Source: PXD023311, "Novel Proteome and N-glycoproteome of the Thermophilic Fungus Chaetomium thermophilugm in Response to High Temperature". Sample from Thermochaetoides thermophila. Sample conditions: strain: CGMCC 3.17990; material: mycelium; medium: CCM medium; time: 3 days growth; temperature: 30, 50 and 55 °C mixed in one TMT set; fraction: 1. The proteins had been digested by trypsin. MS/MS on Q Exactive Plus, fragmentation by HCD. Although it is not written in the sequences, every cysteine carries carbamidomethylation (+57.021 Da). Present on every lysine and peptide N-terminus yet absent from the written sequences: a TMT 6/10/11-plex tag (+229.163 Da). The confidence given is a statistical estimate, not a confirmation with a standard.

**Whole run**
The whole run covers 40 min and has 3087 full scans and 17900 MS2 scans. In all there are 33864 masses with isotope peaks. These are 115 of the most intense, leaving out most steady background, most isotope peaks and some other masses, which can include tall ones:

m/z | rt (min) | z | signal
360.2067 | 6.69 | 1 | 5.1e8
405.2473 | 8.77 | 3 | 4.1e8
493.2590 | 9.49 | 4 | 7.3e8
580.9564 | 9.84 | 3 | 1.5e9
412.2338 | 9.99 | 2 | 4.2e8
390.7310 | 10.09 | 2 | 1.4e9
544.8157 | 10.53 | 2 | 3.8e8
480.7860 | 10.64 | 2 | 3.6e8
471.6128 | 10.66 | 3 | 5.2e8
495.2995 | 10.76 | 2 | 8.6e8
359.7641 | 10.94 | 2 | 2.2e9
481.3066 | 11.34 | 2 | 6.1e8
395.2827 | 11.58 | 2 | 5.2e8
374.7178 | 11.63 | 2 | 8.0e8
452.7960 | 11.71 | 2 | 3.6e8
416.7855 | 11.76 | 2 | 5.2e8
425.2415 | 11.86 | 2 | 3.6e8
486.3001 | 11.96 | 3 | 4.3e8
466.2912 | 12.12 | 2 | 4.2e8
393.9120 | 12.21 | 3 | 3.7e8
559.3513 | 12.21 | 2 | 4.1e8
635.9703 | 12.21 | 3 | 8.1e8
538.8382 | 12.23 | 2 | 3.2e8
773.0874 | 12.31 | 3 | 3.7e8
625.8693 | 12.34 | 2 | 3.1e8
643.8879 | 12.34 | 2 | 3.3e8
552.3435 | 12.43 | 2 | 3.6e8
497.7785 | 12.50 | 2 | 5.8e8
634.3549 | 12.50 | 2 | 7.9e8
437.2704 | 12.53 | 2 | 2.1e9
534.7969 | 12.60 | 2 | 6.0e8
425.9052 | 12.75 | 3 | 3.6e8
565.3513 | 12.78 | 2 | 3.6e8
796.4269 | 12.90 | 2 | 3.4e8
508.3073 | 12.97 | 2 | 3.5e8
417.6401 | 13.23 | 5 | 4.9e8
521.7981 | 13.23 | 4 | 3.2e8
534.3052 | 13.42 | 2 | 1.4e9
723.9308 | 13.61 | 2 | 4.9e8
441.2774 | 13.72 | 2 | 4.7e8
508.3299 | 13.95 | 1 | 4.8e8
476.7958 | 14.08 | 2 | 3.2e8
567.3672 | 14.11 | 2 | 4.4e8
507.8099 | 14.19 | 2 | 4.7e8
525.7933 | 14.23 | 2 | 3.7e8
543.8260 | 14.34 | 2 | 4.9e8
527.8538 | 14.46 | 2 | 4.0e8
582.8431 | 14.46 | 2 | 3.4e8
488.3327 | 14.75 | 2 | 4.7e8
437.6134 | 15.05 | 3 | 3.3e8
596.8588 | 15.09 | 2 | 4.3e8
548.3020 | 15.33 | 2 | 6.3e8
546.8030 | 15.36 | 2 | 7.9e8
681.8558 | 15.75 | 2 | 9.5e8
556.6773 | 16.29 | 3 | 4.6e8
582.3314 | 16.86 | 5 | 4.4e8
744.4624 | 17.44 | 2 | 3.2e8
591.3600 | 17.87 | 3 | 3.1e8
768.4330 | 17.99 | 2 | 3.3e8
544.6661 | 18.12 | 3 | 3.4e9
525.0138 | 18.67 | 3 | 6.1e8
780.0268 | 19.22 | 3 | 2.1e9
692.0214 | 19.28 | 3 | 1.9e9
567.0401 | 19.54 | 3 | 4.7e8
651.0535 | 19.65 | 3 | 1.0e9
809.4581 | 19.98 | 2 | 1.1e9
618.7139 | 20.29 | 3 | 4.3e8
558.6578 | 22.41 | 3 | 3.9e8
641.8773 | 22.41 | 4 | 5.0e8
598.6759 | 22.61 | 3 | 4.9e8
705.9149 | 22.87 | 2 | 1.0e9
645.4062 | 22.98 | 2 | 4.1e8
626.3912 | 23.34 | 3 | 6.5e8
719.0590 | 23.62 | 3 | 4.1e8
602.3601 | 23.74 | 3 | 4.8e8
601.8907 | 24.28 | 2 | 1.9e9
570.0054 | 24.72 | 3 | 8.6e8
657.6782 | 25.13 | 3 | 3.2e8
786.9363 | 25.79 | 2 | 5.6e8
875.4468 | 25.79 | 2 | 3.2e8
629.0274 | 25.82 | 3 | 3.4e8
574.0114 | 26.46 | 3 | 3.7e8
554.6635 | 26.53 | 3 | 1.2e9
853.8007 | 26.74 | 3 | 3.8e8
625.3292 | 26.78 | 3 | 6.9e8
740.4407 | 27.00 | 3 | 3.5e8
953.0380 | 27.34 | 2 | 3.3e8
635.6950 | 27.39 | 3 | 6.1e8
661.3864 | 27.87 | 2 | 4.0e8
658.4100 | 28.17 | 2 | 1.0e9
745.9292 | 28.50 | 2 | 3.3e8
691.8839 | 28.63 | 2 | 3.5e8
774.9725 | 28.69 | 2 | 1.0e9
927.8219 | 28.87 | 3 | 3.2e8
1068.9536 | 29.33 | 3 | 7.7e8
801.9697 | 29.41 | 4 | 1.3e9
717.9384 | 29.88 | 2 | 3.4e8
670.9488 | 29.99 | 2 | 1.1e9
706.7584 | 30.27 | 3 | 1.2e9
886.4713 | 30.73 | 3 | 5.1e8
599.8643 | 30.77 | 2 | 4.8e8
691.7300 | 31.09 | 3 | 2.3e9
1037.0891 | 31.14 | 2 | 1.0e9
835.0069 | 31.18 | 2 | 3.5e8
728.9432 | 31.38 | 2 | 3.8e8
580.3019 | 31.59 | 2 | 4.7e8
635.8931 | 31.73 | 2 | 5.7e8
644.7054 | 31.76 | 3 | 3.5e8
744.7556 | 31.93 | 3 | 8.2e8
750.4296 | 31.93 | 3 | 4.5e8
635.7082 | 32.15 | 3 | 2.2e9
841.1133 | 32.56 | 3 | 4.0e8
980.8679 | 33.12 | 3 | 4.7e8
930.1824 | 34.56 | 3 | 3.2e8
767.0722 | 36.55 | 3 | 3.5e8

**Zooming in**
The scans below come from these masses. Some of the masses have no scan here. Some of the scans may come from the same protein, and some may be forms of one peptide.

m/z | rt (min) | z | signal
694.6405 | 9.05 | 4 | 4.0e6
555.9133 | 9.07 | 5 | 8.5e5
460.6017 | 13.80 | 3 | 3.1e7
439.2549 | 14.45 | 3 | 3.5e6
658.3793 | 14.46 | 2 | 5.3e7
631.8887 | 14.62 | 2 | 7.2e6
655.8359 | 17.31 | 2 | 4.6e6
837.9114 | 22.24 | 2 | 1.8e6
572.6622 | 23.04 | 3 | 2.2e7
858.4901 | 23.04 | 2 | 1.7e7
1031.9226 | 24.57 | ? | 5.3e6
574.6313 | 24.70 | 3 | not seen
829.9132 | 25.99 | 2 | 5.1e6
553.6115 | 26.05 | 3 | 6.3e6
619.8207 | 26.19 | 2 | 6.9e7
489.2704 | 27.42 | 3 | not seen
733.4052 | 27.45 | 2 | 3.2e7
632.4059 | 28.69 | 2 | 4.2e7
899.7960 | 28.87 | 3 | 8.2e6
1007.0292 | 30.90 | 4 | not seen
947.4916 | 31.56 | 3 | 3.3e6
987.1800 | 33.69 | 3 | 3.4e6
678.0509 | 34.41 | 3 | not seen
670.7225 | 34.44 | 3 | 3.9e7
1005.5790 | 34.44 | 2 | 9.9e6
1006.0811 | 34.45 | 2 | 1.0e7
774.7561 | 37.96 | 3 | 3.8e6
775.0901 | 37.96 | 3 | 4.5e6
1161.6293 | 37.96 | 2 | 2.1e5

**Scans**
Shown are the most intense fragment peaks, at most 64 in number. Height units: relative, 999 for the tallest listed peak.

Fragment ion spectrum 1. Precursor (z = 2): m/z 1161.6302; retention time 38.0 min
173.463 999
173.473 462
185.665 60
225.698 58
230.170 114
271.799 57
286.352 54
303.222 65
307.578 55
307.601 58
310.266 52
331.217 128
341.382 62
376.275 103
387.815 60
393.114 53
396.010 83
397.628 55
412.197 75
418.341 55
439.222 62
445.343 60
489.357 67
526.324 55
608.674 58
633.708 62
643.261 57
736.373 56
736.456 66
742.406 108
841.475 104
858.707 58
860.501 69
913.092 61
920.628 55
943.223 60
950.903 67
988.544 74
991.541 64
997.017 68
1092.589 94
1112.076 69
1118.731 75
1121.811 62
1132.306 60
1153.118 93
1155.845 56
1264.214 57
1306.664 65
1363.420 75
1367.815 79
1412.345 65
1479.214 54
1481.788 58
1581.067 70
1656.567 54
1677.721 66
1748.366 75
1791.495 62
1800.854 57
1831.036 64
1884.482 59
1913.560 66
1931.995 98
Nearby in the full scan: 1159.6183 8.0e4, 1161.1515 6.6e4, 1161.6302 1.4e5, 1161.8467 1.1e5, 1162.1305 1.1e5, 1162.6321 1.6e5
Hits:
#1 TPWQVFIETMQNELK (prob. 0.99)
Source protein: Mitochondrial import inner membrane translocase subunit TIM44 (CTHT_0056450, G0SC98, Chaetomium thermophilum)
Annotated peaks:
y1: 376.275
y2: 489.357
y5: 860.501
y6: 991.541
y7: 1092.589
y10: 1481.788
b1: 331.217
b4: 742.406
b5: 841.475
b6: 988.544
a1: 303.222
precursor-NH3++: 1153.118
intact tag: 230.170

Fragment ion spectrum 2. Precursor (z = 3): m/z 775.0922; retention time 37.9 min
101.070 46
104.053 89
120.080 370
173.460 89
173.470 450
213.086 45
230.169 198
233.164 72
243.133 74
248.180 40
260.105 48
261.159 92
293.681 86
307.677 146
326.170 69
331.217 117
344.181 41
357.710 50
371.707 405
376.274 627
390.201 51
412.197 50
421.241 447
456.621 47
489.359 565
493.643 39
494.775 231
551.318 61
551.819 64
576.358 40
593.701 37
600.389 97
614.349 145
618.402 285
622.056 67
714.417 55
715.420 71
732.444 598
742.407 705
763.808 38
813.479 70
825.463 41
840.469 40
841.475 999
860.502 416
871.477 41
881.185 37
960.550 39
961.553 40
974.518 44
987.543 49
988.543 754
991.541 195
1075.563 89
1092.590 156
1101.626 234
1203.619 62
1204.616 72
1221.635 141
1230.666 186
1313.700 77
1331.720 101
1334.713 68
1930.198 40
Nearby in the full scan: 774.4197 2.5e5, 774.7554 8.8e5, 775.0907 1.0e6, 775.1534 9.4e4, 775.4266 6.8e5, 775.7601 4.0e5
Hits:
#1 TPWQVFIETMQNELK with an M+1 precursor (prob. 0.99)
Source protein: Mitochondrial import inner membrane translocase subunit TIM44 (CTHT_0056450, G0SC98, Chaetomium thermophilum)
Annotated peaks:
y1: 376.274
y2: 489.359
y3: 618.402
y4: 732.444
y5: 860.502
y6: 991.541
y7: 1092.590
y8: 1221.635
y9: 1334.713
b1: 331.217
b3: 614.349
b4: 742.407
b5: 841.475
b6: 988.543
b7: 1101.626
b8: 1230.666
b9: 1331.720
y3-H2O: 600.389
y4-NH3: 715.420
y6-NH3: 974.518
y7-NH3: 1075.563
y8-H2O: 1203.619
y8-NH3: 1204.616
b9-H2O: 1313.700
a4: 714.417
a5: 813.479
a6: 960.550
int(FI-CO): 233.164
int(IE): 243.133
int(MQ): 260.105
int(FI): 261.159
int(IET-H2O): 326.170
int(IET): 344.181
int(FIE): 390.201
int(PWQ): 412.197
immonium Q: 101.070
immonium M: 104.053
immonium F: 120.080
intact tag: 230.169
a6 13C: 961.553

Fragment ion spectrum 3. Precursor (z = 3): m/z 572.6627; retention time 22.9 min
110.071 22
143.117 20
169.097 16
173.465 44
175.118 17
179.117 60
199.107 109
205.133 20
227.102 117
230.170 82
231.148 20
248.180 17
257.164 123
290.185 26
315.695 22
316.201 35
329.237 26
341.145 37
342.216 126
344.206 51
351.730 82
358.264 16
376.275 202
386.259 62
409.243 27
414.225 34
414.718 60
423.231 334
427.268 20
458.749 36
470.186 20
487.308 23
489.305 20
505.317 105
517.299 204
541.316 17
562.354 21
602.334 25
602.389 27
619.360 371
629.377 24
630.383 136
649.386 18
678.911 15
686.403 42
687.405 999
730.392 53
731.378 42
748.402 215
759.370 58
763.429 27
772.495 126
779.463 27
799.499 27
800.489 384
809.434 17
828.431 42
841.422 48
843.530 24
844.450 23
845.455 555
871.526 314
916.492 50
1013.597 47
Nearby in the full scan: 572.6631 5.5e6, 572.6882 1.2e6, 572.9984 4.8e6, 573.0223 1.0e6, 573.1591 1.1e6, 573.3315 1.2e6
Hits:
#1 GVMIGIAPENEK (prob. 0.99)
Source protein: N-acetyltransferase domain-containing protein (CTHT_0046660, G0S9P8, Chaetomium thermophilum)
Annotated peaks:
y1: 376.275
y2: 505.317
y3: 619.360
y4: 748.402
y5: 845.455
y5++: 423.231
y6: 916.492
y6++: 458.749
b2: 386.259
b3: 517.299
b4: 630.383
b5: 687.405
b6: 800.489
b7: 871.526
y2-H2O: 487.308
y3-NH3: 602.334
y4-H2O: 730.392
y4-NH3: 731.378
y5-NH3: 828.431
y5-H2O++: 414.225
y5-NH3++: 414.718
a2: 358.264
a3: 489.305
a4: 602.389
a6: 772.495
a7: 843.530
int(AP): 169.097
int(PE-CO): 199.107
int(PE): 227.102
int(PEN): 341.145
int(PENE): 470.186
intact tag: 230.170
Likely also present: VPDGQDINSWK/3 at m/z 572.98, with b3 541.316, y2 562.354, y3 649.386, y4 763.429, b6 841.422

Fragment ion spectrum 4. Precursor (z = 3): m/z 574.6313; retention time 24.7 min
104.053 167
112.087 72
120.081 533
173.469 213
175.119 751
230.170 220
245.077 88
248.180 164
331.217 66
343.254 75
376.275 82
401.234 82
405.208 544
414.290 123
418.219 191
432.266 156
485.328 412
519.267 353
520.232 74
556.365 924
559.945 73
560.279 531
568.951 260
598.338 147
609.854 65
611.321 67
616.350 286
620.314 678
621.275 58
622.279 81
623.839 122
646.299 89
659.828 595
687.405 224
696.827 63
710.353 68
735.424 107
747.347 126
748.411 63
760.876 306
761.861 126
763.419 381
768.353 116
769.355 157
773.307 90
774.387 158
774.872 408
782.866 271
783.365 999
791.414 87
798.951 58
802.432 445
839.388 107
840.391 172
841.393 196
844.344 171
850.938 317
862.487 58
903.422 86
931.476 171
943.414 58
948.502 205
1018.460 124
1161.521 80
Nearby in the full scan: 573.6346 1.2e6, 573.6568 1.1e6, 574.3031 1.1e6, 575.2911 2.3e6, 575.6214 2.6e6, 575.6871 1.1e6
Hits: no confident match

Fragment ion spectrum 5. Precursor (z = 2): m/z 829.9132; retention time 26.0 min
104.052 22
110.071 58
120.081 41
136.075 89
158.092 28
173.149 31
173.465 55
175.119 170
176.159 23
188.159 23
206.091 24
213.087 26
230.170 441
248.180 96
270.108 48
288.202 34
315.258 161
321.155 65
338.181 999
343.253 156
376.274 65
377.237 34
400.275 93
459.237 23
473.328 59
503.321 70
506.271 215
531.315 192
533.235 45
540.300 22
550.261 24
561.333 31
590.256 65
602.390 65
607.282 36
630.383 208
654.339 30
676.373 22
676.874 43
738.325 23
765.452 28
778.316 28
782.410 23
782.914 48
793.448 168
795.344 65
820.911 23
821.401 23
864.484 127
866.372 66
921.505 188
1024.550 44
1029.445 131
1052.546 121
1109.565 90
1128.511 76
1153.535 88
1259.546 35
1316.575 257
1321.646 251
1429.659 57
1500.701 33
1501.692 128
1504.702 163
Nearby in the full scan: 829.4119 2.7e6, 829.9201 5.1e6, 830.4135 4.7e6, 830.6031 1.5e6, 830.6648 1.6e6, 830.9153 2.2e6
Hits:
#1 IGMVYAGMGPDYR (prob. 0.99)
Source protein: Proteasome subunit alpha type (CTHT_0013890, G0S1K1, Chaetomium thermophilum)
Annotated peaks:
y1: 175.119
y2: 338.181
y4: 550.261
y5: 607.282
y6: 738.325
y7: 795.344
y8: 866.372
y9: 1029.445
y10: 1128.511
y11: 1259.546
y12: 1316.575
b1: 343.253
b2: 400.275
b3: 531.315
b4: 630.383
b5: 793.448
b6: 864.484
b7: 921.505
b8: 1052.546
b9: 1109.565
b11: 1321.646
y1-NH3: 158.092
y2-NH3: 321.155
y4-NH3: 533.235
y5-NH3: 590.256
y7-NH3: 778.316
a1: 315.258
a3: 503.321
a4: 602.390
a5: 765.452
a8: 1024.550
precursor-H2O++: 820.911
precursor-NH3++: 821.401
int(PD): 213.087
int(GPD): 270.108
immonium M: 104.052
immonium Y: 136.075
intact tag: 230.170

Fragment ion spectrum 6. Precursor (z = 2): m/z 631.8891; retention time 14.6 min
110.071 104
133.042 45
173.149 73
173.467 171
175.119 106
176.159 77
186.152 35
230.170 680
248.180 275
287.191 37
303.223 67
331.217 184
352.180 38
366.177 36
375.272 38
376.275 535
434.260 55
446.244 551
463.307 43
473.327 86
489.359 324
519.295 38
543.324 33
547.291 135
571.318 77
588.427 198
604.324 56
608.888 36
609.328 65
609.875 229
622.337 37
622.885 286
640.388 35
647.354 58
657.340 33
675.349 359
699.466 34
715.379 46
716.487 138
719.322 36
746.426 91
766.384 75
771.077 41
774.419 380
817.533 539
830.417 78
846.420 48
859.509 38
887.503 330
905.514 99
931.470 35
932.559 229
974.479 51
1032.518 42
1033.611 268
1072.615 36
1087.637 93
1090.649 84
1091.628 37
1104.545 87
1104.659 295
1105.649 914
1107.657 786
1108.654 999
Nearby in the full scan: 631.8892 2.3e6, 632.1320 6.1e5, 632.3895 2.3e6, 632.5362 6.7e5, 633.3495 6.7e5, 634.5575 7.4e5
Hits:
#1 TDTQVLK (prob. 0.99)
Source protein: Uncharacterized protein (CTHT_0009570, G0S0C9, Chaetomium thermophilum)
Annotated peaks:
y1: 376.275
y2: 489.359
y3: 588.427
y4: 716.487
y5: 817.533
y6: 932.559
b1: 331.217
b2: 446.244
b3: 547.291
b4: 675.349
b5: 774.419
b6: 887.503
b4-H2O: 657.340
a1: 303.223
a3: 519.295
a4: 647.354
a5: 746.426
a6: 859.509
precursor-H2O++: 622.885
intact tag: 230.170

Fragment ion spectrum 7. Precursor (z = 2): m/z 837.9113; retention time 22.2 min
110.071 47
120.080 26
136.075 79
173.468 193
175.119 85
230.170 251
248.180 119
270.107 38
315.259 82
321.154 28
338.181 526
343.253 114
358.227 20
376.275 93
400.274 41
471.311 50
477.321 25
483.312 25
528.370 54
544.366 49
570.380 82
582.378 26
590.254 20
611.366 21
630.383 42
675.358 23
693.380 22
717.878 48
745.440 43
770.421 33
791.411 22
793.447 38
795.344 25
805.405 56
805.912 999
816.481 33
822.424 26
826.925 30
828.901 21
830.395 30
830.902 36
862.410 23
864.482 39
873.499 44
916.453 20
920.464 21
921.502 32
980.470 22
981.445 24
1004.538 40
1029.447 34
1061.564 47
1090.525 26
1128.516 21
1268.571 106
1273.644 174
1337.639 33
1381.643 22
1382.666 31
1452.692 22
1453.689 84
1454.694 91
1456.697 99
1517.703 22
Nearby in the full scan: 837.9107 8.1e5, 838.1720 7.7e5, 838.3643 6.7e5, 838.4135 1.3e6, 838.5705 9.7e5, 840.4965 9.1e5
Compared with scan 5, the neutral mass is about 16.00 Da heavier. The peaks in common include that scan's b1, b2, b4, b5, b6, b7, y1 and y2. Shifted by that mass: scan 5's b11 to 1337.639.
Hits:
#1 IGMVYAGM(ox)GPDYR (prob. 0.95)
Source protein: Proteasome subunit alpha type (CTHT_0013890, G0S1K1, Chaetomium thermophilum)
Annotated peaks:
y1: 175.119
y2: 338.181
b1: 343.253
b2: 400.274
b4: 630.383
b5: 793.447
b6: 864.482
b7: 921.502
b11: 1337.639
y2-NH3: 321.154
y5-NH3: 590.254
y9-CH4SO: 981.445
y12-CH4SO: 1268.571
b8-CH4SO: 1004.538
b9-CH4SO: 1061.564
b11-CH4SO: 1273.644
a1: 315.259
precursor-CH4SO++: 805.912
precursor-H2O++: 828.901
int(GPD): 270.107
immonium Y: 136.075
intact tag: 230.170

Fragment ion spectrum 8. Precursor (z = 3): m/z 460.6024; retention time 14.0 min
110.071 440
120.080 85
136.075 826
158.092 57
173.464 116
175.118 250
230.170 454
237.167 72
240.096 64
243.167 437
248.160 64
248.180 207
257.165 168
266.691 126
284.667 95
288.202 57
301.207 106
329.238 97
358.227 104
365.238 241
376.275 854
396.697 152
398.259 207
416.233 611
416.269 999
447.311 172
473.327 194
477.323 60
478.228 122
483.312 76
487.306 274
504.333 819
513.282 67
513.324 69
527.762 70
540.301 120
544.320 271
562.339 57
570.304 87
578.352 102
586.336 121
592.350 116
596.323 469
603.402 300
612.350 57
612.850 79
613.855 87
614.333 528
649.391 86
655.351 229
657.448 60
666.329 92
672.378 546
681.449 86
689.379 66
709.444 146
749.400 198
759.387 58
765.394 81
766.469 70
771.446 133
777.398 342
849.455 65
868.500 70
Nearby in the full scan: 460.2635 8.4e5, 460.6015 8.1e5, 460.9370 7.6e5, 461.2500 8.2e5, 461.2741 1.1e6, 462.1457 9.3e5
Hits:
#1 ADPTYVQK (prob. 0.98)
Source protein: ubiquitinyl hydrolase 1 (CTHT_0001060, G0RYY9, Chaetomium thermophilum)
Annotated peaks:
y1: 376.275
y2: 504.333
y3: 603.402
y4: 766.469
y7++: 540.301
b1: 301.207
b2: 416.233
b3: 513.282
b4: 614.333
b5: 777.398
y2-NH3: 487.306
b4-H2O: 596.323
b5-H2O: 759.387
a4: 586.336
a5: 749.400
immonium Y: 136.075
intact tag: 230.170

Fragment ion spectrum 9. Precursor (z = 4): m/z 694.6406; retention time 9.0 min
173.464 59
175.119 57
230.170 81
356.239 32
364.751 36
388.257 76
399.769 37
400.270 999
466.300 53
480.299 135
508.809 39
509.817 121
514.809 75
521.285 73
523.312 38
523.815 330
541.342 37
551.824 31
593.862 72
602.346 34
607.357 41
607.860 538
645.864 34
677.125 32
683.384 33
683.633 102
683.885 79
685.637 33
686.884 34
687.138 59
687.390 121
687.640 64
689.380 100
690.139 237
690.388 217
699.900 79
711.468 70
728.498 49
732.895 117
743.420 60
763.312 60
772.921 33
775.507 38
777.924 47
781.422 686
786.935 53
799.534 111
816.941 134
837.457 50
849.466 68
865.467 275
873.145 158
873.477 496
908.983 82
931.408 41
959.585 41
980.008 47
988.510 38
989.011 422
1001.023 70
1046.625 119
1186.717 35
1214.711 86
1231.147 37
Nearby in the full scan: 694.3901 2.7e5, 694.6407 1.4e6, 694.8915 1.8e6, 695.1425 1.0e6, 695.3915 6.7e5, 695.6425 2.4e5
Hits:
#1 TKSPSSPAPSSSTSTDAPVKR (prob. 0.99)
Source protein: Uncharacterized protein (CTHT_0013260, G0S1E0, Chaetomium thermophilum)
Annotated peaks:
y1: 175.119
y4: 728.498
y4++: 364.751
y5: 799.534
y5++: 400.270
y8++: 551.824
y9++: 602.346
y10++: 645.864
y11++: 689.380
y12++: 732.895
y13++: 781.422
y13+++: 521.285
y14++: 816.941
y15++: 865.467
y16++: 908.983
y18++: 1001.023
b3: 775.507
b3++: 388.257
b5: 959.585
b5++: 480.299
b6: 1046.625
b6++: 523.815
b8: 1214.711
b8++: 607.860
b10++: 699.900
b11++: 743.420
b12++: 786.935
b13++: 837.457
b16++: 989.011
y4-NH3: 711.468
y4-NH3++: 356.239
b6-H2O++: 514.809
b12-H2O++: 777.924
b16-H2O++: 980.008
a8: 1186.717
precursor-H2O++++: 690.139
precursor-NH3++++: 690.388
intact tag: 230.170

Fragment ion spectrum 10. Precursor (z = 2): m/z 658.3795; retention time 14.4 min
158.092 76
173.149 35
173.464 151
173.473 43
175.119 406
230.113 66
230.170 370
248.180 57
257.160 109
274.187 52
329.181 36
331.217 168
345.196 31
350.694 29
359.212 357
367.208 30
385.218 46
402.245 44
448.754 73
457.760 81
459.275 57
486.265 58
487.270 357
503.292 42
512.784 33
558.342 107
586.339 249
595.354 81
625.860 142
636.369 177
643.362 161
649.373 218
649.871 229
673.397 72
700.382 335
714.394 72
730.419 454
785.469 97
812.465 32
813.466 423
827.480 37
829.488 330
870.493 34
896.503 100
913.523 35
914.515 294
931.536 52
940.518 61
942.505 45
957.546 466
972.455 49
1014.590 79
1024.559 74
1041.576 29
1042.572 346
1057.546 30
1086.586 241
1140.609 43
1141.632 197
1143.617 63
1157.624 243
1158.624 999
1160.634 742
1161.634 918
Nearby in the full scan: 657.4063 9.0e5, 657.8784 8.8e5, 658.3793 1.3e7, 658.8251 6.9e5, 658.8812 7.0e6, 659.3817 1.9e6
Hits:
#1 EQVGGLTQVR (prob. 0.99)
Source protein: Presequence protease, mitochondrial (CTHT_0066280, G0SGG8, Chaetomium thermophilum)
Annotated peaks:
y1: 175.119
y2: 274.187
y3: 402.245
y4: 503.292
y6: 673.397
y7: 730.419
y8: 829.488
y9: 957.546
b1: 359.212
b2: 487.270
b3: 586.339
b4: 643.362
b5: 700.382
b6: 813.466
b7: 914.515
b8: 1042.572
b9: 1141.632
y1-NH3: 158.092
y2-NH3: 257.160
y3-NH3: 385.218
y4-NH3: 486.265
y8-NH3: 812.465
y9-NH3: 940.518
b7-H2O: 896.503
b8-H2O: 1024.559
a1: 331.217
a2: 459.275
a3: 558.342
a6: 785.469
precursor-H2O++: 649.373
precursor-NH3++: 649.871
int(TQ): 230.113
int(TQV): 329.181
intact tag: 230.170

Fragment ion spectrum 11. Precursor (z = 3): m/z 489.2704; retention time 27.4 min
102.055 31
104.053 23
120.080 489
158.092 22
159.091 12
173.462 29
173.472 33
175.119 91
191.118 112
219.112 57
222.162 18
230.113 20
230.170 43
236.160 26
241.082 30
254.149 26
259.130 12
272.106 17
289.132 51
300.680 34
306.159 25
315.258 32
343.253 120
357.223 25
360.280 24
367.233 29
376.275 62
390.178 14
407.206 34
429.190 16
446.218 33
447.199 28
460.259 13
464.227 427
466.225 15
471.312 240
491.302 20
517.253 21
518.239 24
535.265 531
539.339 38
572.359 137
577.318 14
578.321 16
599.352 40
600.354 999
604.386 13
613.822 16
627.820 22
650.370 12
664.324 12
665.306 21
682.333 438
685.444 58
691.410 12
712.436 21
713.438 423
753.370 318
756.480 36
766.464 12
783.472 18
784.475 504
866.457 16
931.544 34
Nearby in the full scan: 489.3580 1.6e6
Hits:
#1 IQELAFAGTMR (prob. 0.99)
Source protein: Presequence protease, mitochondrial (CTHT_0066280, G0SGG8, Chaetomium thermophilum)
Annotated peaks:
y1: 175.119
y2: 306.159
y3: 407.206
y4: 464.227
y5: 535.265
y6: 682.333
y7: 753.370
y8: 866.457
b1: 343.253
b2: 471.312
b3: 600.354
b4: 713.438
b5: 784.475
b6: 931.544
y1-NH3: 158.092
y2-NH3: 289.132
y3-NH3: 390.178
y4-H2O: 446.218
y4-NH3: 447.199
y5-H2O: 517.253
y5-NH3: 518.239
y5-H2O++: 259.130
y6-H2O: 664.324
y6-NH3: 665.306
b5-H2O: 766.464
a1: 315.258
a3: 572.359
a4: 685.444
a5: 756.480
int(AF-CO): 191.118
int(AF): 219.112
int(AGT): 230.113
immonium E: 102.055
immonium M: 104.053
immonium F: 120.080
intact tag: 230.170

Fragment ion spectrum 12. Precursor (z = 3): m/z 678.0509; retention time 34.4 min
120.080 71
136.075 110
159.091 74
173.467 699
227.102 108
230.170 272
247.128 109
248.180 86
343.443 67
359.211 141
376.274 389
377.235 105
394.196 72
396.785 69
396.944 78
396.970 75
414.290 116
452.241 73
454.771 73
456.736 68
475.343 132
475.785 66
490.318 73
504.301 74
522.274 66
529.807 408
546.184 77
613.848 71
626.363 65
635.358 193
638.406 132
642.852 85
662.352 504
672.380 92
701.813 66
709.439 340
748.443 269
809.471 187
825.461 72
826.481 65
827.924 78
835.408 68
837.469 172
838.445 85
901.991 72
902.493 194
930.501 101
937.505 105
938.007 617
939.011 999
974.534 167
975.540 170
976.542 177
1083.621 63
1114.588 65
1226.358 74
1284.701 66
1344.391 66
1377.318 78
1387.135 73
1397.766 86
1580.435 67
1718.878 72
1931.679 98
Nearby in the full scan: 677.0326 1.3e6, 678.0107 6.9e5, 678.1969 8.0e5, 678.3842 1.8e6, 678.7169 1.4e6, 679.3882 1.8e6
Hits:
#1 EYILPEVLDAYVK + a sodium ion in place of a proton (+21.982 Da) (site open) (prob. 0.90)
Source protein: Mitochondrial import inner membrane translocase subunit TIM44 (CTHT_0056450, G0SC98, Chaetomium thermophilum)
Annotated peaks:
y1: 376.274
y2: 475.343
y3: 638.406
y4: 709.439
y7++: 529.807
y9: 1284.701
y9++: 642.852
y10: 1397.766
y12++: 837.469
b1: 359.211
b2: 522.274
b3: 635.358
b4: 748.443
b6: 974.534
precursor-NH3+++: 672.380
immonium Y: 136.075
intact tag: 230.170
b6 13C: 975.540
b6 13C2: 976.542

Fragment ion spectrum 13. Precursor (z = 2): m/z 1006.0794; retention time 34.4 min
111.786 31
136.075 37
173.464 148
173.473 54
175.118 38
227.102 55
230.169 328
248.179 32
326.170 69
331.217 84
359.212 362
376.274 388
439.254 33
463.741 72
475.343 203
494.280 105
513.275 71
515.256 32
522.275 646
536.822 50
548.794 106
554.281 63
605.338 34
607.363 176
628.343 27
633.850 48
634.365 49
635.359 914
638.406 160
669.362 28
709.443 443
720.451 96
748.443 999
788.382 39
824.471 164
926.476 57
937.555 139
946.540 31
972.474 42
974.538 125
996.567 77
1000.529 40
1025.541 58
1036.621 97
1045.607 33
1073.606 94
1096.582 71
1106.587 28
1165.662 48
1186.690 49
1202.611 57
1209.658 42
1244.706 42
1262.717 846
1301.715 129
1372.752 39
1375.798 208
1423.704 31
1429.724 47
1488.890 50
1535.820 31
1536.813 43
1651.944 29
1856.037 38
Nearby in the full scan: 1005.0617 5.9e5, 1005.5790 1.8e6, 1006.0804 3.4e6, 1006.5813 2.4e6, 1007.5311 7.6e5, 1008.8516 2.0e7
Hits:
#1 EYILPEVLDAYVK with an M+1 precursor (prob. 0.99)
Source protein: Mitochondrial import inner membrane translocase subunit TIM44 (CTHT_0056450, G0SC98, Chaetomium thermophilum)
Annotated peaks:
y1: 376.274
y2: 475.343
y3: 638.406
y4: 709.443
y5: 824.471
y6: 937.555
y7: 1036.621
y8: 1165.662
y9: 1262.717
y10: 1375.798
y11: 1488.890
y12: 1651.944
b1: 359.212
b2: 522.275
b3: 635.359
b4: 748.443
b6: 974.538
b7: 1073.606
b8: 1186.690
b9: 1301.715
b10: 1372.752
b11: 1535.820
y9-H2O: 1244.706
a1: 331.217
a2: 494.280
a3: 607.363
a4: 720.451
a6: 946.540
a7: 1045.607
precursor-H2O++: 996.567
int(PE): 227.102
int(PEV): 326.170
int(LPEV): 439.254
int(PEVLD): 554.281
immonium Y: 136.075
intact tag: 230.169
b11 13C: 1536.813

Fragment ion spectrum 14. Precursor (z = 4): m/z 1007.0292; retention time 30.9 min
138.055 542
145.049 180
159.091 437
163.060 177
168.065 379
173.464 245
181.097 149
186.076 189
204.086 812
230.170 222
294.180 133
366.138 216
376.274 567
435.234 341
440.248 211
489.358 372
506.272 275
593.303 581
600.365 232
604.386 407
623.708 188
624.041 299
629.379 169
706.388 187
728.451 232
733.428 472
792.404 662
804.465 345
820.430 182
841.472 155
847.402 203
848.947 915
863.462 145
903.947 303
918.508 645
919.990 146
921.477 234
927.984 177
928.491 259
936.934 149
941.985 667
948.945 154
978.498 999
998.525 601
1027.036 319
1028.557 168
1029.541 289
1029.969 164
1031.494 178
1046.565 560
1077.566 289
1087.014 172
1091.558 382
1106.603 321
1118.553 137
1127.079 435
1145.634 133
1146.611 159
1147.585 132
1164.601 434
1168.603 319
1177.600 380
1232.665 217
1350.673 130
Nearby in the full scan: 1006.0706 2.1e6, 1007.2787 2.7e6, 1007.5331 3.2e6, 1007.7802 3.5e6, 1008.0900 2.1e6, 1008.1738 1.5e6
Hits:
#1 TNIAVYTNPQHDLWIGEATPTLQSVQNAEDLK (prob. 0.99)
Source protein: L-arabinitol 4-dehydrogenase (CTHT_0058340, G0SCT3, Chaetomium thermophilum)
Annotated peaks:
y1: 376.274
y2: 489.358
y3: 604.386
y4: 733.428
y5: 804.465
y6: 918.508
y7: 1046.565
y8: 1145.634
y9: 1232.665
b4: 629.379
b5: 728.451
b8: 1106.603
b12++: 792.404
b13++: 848.947
b14++: 941.985
b15++: 998.525
b16++: 1027.036
b17++: 1091.558
b18++: 1127.079
b19++: 1177.600
y3-NH3++: 294.180
y7-H2O: 1028.557
y7-NH3: 1029.541
b19-H2O++: 1168.603
int(PTLQ): 440.248
immonium W: 159.091
intact tag: 230.170

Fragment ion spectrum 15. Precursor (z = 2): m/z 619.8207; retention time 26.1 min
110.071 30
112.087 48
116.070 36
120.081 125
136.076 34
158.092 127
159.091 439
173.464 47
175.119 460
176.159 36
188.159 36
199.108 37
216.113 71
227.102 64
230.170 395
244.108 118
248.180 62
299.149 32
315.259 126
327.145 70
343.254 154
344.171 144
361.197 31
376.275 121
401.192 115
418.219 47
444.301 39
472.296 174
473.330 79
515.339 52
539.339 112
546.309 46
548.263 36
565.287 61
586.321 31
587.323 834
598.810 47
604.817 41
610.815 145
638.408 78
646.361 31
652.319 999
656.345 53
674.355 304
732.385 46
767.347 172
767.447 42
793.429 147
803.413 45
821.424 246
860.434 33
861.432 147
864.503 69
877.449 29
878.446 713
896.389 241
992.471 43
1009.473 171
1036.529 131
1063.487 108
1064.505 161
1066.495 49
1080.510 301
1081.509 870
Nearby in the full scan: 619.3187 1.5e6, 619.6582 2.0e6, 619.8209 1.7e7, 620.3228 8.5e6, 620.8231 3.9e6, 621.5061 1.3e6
Hits:
#1 LEDSFGWR (prob. 0.99)
Source protein: Branched-chain amino acid aminotransferase-like protein (CTHT_0055720, G0SC31, Chaetomium thermophilum)
Annotated peaks:
y1: 175.119
y2: 361.197
y3: 418.219
y4: 565.287
y5: 652.319
y6: 767.347
y7: 896.389
b1: 343.254
b2: 472.296
b3: 587.323
b4: 674.355
b5: 821.424
b6: 878.446
y1-NH3: 158.092
y2-NH3: 344.171
y3-NH3: 401.192
y4-NH3: 548.263
b4-H2O: 656.345
b5-H2O: 803.413
b6-H2O: 860.434
a1: 315.259
a2: 444.301
a4: 646.361
a5: 793.429
precursor-H2O++: 610.815
int(GW-CO): 216.113
int(GW): 244.108
immonium R-NH3: 112.087
immonium F: 120.081
immonium W: 159.091
intact tag: 230.170

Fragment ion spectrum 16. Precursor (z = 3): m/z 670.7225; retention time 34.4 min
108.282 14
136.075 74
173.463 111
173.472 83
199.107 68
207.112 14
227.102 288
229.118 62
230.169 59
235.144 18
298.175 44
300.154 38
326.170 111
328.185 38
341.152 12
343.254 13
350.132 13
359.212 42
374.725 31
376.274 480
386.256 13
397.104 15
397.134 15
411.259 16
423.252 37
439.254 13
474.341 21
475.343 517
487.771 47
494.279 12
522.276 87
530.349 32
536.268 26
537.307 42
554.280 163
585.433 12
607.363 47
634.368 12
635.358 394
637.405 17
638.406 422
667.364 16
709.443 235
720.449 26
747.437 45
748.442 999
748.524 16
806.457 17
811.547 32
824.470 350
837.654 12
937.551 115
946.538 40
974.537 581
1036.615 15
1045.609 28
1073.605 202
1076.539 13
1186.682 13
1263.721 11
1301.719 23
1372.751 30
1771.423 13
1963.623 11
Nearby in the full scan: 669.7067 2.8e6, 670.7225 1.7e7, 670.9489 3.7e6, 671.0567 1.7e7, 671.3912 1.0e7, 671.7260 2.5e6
Against scan 12, this peptide measures about 21.99 Da lighter. The peaks in common include scan 12's b2, b3, b4, b6, y1, y2, y3 and y4.
Hits:
#1 EYILPEVLDAYVK (prob. 0.99)
Source protein: Mitochondrial import inner membrane translocase subunit TIM44 (CTHT_0056450, G0SC98, Chaetomium thermophilum)
Annotated peaks:
y1: 376.274
y2: 475.343
y3: 638.406
y4: 709.443
y5: 824.470
y6: 937.551
y7: 1036.615
b1: 359.212
b2: 522.276
b3: 635.358
b4: 748.442
b6: 974.537
b7: 1073.605
b8: 1186.682
b9: 1301.719
b10: 1372.751
y5-H2O: 806.457
a2: 494.279
a3: 607.363
a4: 720.449
a6: 946.538
a7: 1045.609
int(PE-CO): 199.107
int(PE): 227.102
int(EV): 229.118
int(LDA): 300.154
int(PEV): 326.170
int(VLD): 328.185
int(DAY): 350.132
int(LPEV): 439.254
int(PEVLD): 554.280
immonium Y: 136.075
intact tag: 230.169

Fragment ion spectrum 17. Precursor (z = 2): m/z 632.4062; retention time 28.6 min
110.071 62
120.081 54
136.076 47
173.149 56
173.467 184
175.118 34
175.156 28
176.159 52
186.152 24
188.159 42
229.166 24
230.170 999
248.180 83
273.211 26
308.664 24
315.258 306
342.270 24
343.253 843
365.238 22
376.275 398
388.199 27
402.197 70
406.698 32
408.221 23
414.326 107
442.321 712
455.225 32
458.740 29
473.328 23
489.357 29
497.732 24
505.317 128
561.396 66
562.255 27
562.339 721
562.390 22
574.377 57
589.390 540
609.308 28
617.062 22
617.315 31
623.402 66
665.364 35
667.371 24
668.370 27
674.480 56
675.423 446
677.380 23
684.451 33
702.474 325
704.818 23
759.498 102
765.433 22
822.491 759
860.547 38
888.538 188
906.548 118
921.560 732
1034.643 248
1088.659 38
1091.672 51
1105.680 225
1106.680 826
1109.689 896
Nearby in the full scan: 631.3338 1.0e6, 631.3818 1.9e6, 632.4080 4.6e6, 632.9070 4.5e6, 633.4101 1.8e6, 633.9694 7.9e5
Hits:
#1 LVFLGEK (prob. 0.99)
Source protein: Presequence protease, mitochondrial (CTHT_0066280, G0SGG8, Chaetomium thermophilum)
Annotated peaks:
y1: 376.275
y2: 505.317
y3: 562.339
y4: 675.423
y5: 822.491
y6: 921.560
b1: 343.253
b2: 442.321
b3: 589.390
b4: 702.474
b5: 759.498
b6: 888.538
a1: 315.258
a2: 414.326
a3: 561.396
a4: 674.480
a6: 860.547
precursor-H2O++: 623.402
immonium F: 120.081
intact tag: 230.170

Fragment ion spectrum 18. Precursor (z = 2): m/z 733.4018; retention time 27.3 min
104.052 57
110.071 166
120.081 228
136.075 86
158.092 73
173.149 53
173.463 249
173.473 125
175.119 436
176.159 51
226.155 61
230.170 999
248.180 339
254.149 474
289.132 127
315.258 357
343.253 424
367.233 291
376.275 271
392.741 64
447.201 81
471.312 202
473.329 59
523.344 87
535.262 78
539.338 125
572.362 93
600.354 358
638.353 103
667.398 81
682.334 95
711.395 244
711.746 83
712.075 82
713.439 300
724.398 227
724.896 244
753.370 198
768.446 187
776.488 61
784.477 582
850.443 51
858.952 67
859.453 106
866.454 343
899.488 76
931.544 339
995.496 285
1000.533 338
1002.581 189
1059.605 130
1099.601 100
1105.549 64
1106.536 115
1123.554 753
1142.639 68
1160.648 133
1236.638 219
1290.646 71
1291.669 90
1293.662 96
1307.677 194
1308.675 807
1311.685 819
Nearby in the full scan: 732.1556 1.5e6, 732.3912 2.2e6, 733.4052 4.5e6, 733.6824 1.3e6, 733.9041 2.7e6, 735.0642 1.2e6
The same neutral mass as scan 11, in a different charge state and at about the same time. The peaks in common include scan 11's b4, b5, b6, y1, y5, y6, y7 and y8.
Hits:
#1 IQELAFAGTMR (prob. 0.99)
Source protein: Presequence protease, mitochondrial (CTHT_0066280, G0SGG8, Chaetomium thermophilum)
Annotated peaks:
y1: 175.119
y5: 535.262
y6: 682.334
y7: 753.370
y8: 866.454
y9: 995.496
y10: 1123.554
b1: 343.253
b2: 471.312
b3: 600.354
b4: 713.439
b5: 784.477
b6: 931.544
b7: 1002.581
b8: 1059.605
b9: 1160.648
y1-NH3: 158.092
y2-NH3: 289.132
y4-NH3: 447.201
y10-H2O: 1105.549
y10-NH3: 1106.536
b9-H2O: 1142.639
a1: 315.258
a3: 572.362
precursor-H2O++: 724.398
precursor-NH3++: 724.896
immonium M: 104.052
immonium F: 120.081
intact tag: 230.170

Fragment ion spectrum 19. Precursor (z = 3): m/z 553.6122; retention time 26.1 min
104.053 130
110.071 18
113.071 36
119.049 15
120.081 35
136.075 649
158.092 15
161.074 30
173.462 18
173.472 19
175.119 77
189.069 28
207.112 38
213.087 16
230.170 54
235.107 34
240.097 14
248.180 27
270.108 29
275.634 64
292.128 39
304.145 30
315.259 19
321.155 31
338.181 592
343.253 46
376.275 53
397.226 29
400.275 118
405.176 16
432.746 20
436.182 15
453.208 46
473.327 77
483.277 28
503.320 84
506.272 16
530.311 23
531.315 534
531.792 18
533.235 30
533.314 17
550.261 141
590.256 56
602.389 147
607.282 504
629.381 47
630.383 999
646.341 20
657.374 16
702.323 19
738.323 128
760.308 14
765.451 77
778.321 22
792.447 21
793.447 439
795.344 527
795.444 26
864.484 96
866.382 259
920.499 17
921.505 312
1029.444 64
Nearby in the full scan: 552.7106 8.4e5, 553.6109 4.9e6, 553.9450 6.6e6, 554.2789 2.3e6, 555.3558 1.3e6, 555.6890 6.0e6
The same neutral mass as scan 5, at another charge and at about the same time. Shared peaks include that scan's y1, y2, y4, y5, y6, y7, y8 and y9.
Hits:
#1 IGMVYAGMGPDYR (prob. 0.99)
Source protein: Proteasome subunit alpha type (CTHT_0013890, G0S1K1, Chaetomium thermophilum)
Annotated peaks:
y1: 175.119
y2: 338.181
y3: 453.208
y4: 550.261
y4++: 275.634
y5: 607.282
y5++: 304.145
y6: 738.323
y7: 795.344
y8: 866.382
y9: 1029.444
b1: 343.253
b2: 400.275
b3: 531.315
b4: 630.383
b5: 793.447
b6: 864.484
b7: 921.505
y1-NH3: 158.092
y2-NH3: 321.155
y3-NH3: 436.182
y4-NH3: 533.235
y5-NH3: 590.256
y7-NH3: 778.321
a1: 315.259
a3: 503.320
a4: 602.389
a5: 765.451
int(GM-CO): 161.074
int(GM): 189.069
int(YA-CO): 207.112
int(PD): 213.087
int(YA): 235.107
int(GPD): 270.108
int(YAG): 292.128
immonium M: 104.053
immonium Y: 136.075
intact tag: 230.170

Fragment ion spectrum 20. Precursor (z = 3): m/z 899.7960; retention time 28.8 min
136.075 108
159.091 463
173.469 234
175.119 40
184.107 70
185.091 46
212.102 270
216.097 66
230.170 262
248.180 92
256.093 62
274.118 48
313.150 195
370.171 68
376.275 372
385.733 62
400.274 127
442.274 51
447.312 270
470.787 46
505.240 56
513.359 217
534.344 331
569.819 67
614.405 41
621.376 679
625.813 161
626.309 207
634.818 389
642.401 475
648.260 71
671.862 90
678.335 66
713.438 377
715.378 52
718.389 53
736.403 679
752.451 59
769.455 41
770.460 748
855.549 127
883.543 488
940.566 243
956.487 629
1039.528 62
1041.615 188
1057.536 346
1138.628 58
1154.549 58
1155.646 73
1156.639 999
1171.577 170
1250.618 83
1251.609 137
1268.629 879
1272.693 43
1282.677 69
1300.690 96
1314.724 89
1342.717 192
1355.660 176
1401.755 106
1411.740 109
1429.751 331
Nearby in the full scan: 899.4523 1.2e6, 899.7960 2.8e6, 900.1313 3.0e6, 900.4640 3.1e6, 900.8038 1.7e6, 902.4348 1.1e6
Hits:
#1 GLIEAGLGTDWSPNTGYDSSAK (prob. 0.99)
Source protein: Presequence protease, mitochondrial (CTHT_0066280, G0SGG8, Chaetomium thermophilum)
Annotated peaks:
y1: 376.275
y2: 447.312
y3: 534.344
y4: 621.376
y5: 736.403
y7: 956.487
y8: 1057.536
y9: 1171.577
y10: 1268.629
y10++: 634.818
y11: 1355.660
y11++: 678.335
b2: 400.274
b3: 513.359
b4: 642.401
b5: 713.438
b6: 770.460
b7: 883.543
b8: 940.566
b9: 1041.615
b10: 1156.639
b11: 1342.717
b12: 1429.751
y5-H2O: 718.389
y8-H2O: 1039.528
y9-NH3: 1154.549
y10-H2O: 1250.618
y10-NH3: 1251.609
y10-H2O++: 625.813
y10-NH3++: 626.309
b6-H2O: 752.451
b10-H2O: 1138.628
b12-H2O: 1411.740
a4: 614.405
a7: 855.549
a11: 1314.724
a12: 1401.755
int(PN-CO): 184.107
int(SP): 185.091
int(PN): 212.102
int(NT): 216.097
int(WS): 274.118
int(PNT): 313.150
int(PNTG): 370.171
int(PNTGYD): 648.260
immonium Y: 136.075
immonium W: 159.091
intact tag: 230.170

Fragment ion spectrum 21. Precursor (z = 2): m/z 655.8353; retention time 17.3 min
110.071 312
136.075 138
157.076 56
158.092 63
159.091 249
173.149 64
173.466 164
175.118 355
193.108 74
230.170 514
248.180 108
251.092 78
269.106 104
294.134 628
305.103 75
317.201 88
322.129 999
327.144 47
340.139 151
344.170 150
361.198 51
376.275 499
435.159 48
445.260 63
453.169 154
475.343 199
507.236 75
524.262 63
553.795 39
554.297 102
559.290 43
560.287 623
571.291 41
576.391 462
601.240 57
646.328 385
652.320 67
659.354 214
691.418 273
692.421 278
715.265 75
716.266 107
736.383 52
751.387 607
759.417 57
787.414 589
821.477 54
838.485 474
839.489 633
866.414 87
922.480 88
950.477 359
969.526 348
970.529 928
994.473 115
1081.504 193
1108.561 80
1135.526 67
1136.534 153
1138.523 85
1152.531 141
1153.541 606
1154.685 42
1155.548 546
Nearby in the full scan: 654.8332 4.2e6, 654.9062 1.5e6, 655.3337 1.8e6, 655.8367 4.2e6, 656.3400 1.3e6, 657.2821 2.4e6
Hits:
#1 SQDVQYWR (prob. 0.99)
Source protein: Putative ABC transporter protein (CTHT_0068740, G0SH54, Chaetomium thermophilum)
Annotated peaks:
y1: 175.118
y2: 361.198
y3: 524.262
y4: 652.320
y5: 751.387
y6: 866.414
y7: 994.473
b1: 317.201
b2: 445.260
b3: 560.287
b4: 659.354
b5: 787.414
b6: 950.477
y1-NH3: 158.092
y2-NH3: 344.170
y3-NH3: 507.236
a5: 759.417
a6: 922.480
immonium Y: 136.075
immonium W: 159.091
intact tag: 230.170

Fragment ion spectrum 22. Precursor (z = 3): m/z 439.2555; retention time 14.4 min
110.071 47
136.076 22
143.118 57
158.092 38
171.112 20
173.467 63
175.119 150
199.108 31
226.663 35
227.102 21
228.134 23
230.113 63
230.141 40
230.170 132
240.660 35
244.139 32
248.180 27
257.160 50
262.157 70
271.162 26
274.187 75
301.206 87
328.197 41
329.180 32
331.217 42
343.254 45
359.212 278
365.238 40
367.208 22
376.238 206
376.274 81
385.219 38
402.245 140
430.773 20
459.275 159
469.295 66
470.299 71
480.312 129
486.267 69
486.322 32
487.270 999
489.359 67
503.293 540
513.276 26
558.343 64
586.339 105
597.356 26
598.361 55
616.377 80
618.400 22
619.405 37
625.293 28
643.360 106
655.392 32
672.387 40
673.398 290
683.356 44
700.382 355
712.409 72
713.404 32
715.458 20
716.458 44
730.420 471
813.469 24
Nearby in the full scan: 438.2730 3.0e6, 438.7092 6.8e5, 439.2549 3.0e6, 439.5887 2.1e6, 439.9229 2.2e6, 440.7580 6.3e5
Same neutral mass as scan 10, in a different charge state and at about the same time. The peaks in common include that scan's b5, b6, y1, y2, y3, y4, y6 and y7.
Hits:
#1 EQVGGLTQVR (prob. 0.99)
Source protein: Presequence protease, mitochondrial (CTHT_0066280, G0SGG8, Chaetomium thermophilum)
Annotated peaks:
y1: 175.119
y2: 274.187
y3: 402.245
y4: 503.293
y5: 616.377
y6: 673.398
y7: 730.420
b1: 359.212
b2: 487.270
b3: 586.339
b4: 643.360
b5: 700.382
b6: 813.469
y1-NH3: 158.092
y2-NH3: 257.160
y3-NH3: 385.219
y4-NH3: 486.267
y5-H2O: 598.361
y6-H2O: 655.392
y6-H2O++: 328.197
y7-H2O: 712.409
b5-NH3: 683.356
a1: 331.217
a2: 459.275
a3: 558.343
a5: 672.387
int(GL-CO): 143.118
int(GL): 171.112
int(QV): 228.134
int(TQ): 230.113
int(TQV): 329.180
intact tag: 230.170
Likely also present: APAQPELK/3 at m/z 437.94, with y1 376.274, b3 469.295, y2 489.359, b4 597.356, y3 618.400, y4 715.458

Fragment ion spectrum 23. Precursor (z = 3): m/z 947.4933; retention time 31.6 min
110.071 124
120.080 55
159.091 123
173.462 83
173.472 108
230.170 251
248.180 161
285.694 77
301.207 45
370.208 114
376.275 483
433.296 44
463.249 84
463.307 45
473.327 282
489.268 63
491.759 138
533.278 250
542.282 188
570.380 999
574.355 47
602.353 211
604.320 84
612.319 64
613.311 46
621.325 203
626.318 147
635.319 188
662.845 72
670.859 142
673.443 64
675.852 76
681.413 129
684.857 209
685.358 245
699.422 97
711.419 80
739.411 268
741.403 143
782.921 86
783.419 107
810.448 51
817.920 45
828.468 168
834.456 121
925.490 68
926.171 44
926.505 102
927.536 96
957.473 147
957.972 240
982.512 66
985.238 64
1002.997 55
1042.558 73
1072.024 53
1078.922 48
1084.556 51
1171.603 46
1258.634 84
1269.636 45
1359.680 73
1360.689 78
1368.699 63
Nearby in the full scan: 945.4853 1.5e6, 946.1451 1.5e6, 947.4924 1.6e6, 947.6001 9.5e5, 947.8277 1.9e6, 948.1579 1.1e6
Hits:
#1 AMGIHWGTWVLTSEDVEEPPK (prob. 0.99)
Source protein: Metallo-beta-lactamase domain-containing protein (CTHT_0035210, G0S6Q4, Chaetomium thermophilum)
Annotated peaks:
y1: 376.275
y2: 473.327
y3: 570.380
y3++: 285.694
y4: 699.422
y5: 828.468
y6: 927.536
y7: 1042.558
y8: 1171.603
y9: 1258.634
y10: 1359.680
b1: 301.207
b3: 489.268
b4: 602.353
b5: 739.411
b5++: 370.208
b6: 925.490
b6++: 463.249
b7: 982.512
b7++: 491.759
b8++: 542.282
b9: 1269.636
b9++: 635.319
b10: 1368.699
b10++: 684.857
b11++: 741.403
b15++: 957.473
y4-H2O: 681.413
y5-H2O: 810.448
b8-H2O++: 533.278
b9-H2O++: 626.318
b10-H2O++: 675.852
b12-H2O++: 782.921
a4: 574.355
a5: 711.419
immonium H: 110.071
immonium W: 159.091
intact tag: 230.170
b10++ 13C: 685.358
b12-H2O++ 13C: 783.419
b15++ 13C: 957.972
y10 13C: 1360.689

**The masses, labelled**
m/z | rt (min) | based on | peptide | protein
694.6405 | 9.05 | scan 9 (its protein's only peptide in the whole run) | TKSPSSPAPSSSTSTDAPVKR | Uncharacterized protein (G0S1E0) (rests on one peptide)
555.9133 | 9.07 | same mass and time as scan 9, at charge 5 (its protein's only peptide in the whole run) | TKSPSSPAPSSSTSTDAPVKR | Uncharacterized protein (G0S1E0) (rests on one peptide)
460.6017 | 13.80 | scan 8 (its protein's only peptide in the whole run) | ADPTYVQK | ubiquitinyl hydrolase 1 (G0RYY9) (rests on one peptide)
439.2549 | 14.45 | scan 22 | EQVGGLTQVR | Presequence protease, mitochondrial (G0SGG8)
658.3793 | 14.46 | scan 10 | EQVGGLTQVR | Presequence protease, mitochondrial (G0SGG8)
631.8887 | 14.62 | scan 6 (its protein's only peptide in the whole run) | TDTQVLK | Uncharacterized protein (G0S0C9) (rests on one peptide)
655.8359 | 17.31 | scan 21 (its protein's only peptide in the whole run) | SQDVQYWR | Putative ABC transporter protein (G0SH54) (rests on one peptide)
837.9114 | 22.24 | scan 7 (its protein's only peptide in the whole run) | IGMVYAGM(ox)GPDYR | Proteasome subunit alpha type (G0S1K1) (rests on one peptide)
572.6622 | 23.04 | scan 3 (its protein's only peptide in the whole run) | GVMIGIAPENEK | N-acetyltransferase domain-containing protein (G0S9P8) (rests on one peptide)
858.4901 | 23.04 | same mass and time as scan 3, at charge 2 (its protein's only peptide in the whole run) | GVMIGIAPENEK | N-acetyltransferase domain-containing protein (G0S9P8) (rests on one peptide)
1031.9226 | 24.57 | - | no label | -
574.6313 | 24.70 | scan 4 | no label | -
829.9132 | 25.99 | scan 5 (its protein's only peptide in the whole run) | IGMVYAGMGPDYR | Proteasome subunit alpha type (G0S1K1) (rests on one peptide)
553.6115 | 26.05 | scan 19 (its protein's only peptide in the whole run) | IGMVYAGMGPDYR | Proteasome subunit alpha type (G0S1K1) (rests on one peptide)
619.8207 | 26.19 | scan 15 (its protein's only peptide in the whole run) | LEDSFGWR | Branched-chain amino acid aminotransferase-like protein (G0SC31) (rests on one peptide)
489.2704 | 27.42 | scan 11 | IQELAFAGTMR | Presequence protease, mitochondrial (G0SGG8)
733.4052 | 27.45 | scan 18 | IQELAFAGTMR | Presequence protease, mitochondrial (G0SGG8)
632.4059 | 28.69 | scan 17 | LVFLGEK | Presequence protease, mitochondrial (G0SGG8)
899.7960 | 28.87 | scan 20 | GLIEAGLGTDWSPNTGYDSSAK | Presequence protease, mitochondrial (G0SGG8)
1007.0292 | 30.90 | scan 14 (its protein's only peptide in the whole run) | TNIAVYTNPQHDLWIGEATPTLQSVQNAEDLK | L-arabinitol 4-dehydrogenase (G0SCT3) (rests on one peptide)
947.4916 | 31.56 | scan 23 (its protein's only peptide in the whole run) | AMGIHWGTWVLTSEDVEEPPK | Metallo-beta-lactamase domain-containing protein (G0S6Q4) (rests on one peptide)
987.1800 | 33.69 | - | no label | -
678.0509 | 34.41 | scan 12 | EYILPEVLDAYVK with a sodium ion in place of a proton (+21.982 Da); the site is not settled | Mitochondrial import inner membrane translocase subunit TIM44 (G0SC98)
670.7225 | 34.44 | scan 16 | EYILPEVLDAYVK | Mitochondrial import inner membrane translocase subunit TIM44 (G0SC98)
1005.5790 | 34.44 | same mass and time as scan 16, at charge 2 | EYILPEVLDAYVK | Mitochondrial import inner membrane translocase subunit TIM44 (G0SC98)
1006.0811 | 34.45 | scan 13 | EYILPEVLDAYVK with an M+1 precursor | Mitochondrial import inner membrane translocase subunit TIM44 (G0SC98)
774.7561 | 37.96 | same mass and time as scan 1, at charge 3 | TPWQVFIETMQNELK | Mitochondrial import inner membrane translocase subunit TIM44 (G0SC98)
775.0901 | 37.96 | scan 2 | TPWQVFIETMQNELK with an M+1 precursor | Mitochondrial import inner membrane translocase subunit TIM44 (G0SC98)
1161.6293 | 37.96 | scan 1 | TPWQVFIETMQNELK | Mitochondrial import inner membrane translocase subunit TIM44 (G0SC98)

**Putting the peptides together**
- Scans 1, 2, 12, 13 and 16: 2 peptides of Mitochondrial import inner membrane translocase subunit TIM44 (CTHT_0056450, G0SC98, Chaetomium thermophilum). These scans cover residues 140-154 and 387-399 of its 522 residues.
- Scans 10, 11, 17, 18, 20 and 22: 4 peptides of Presequence protease, mitochondrial (CTHT_0066280, G0SGG8, Chaetomium thermophilum). These scans cover residues 349-370, 731-740, 764-774 and 985-991 of its 1011 residues.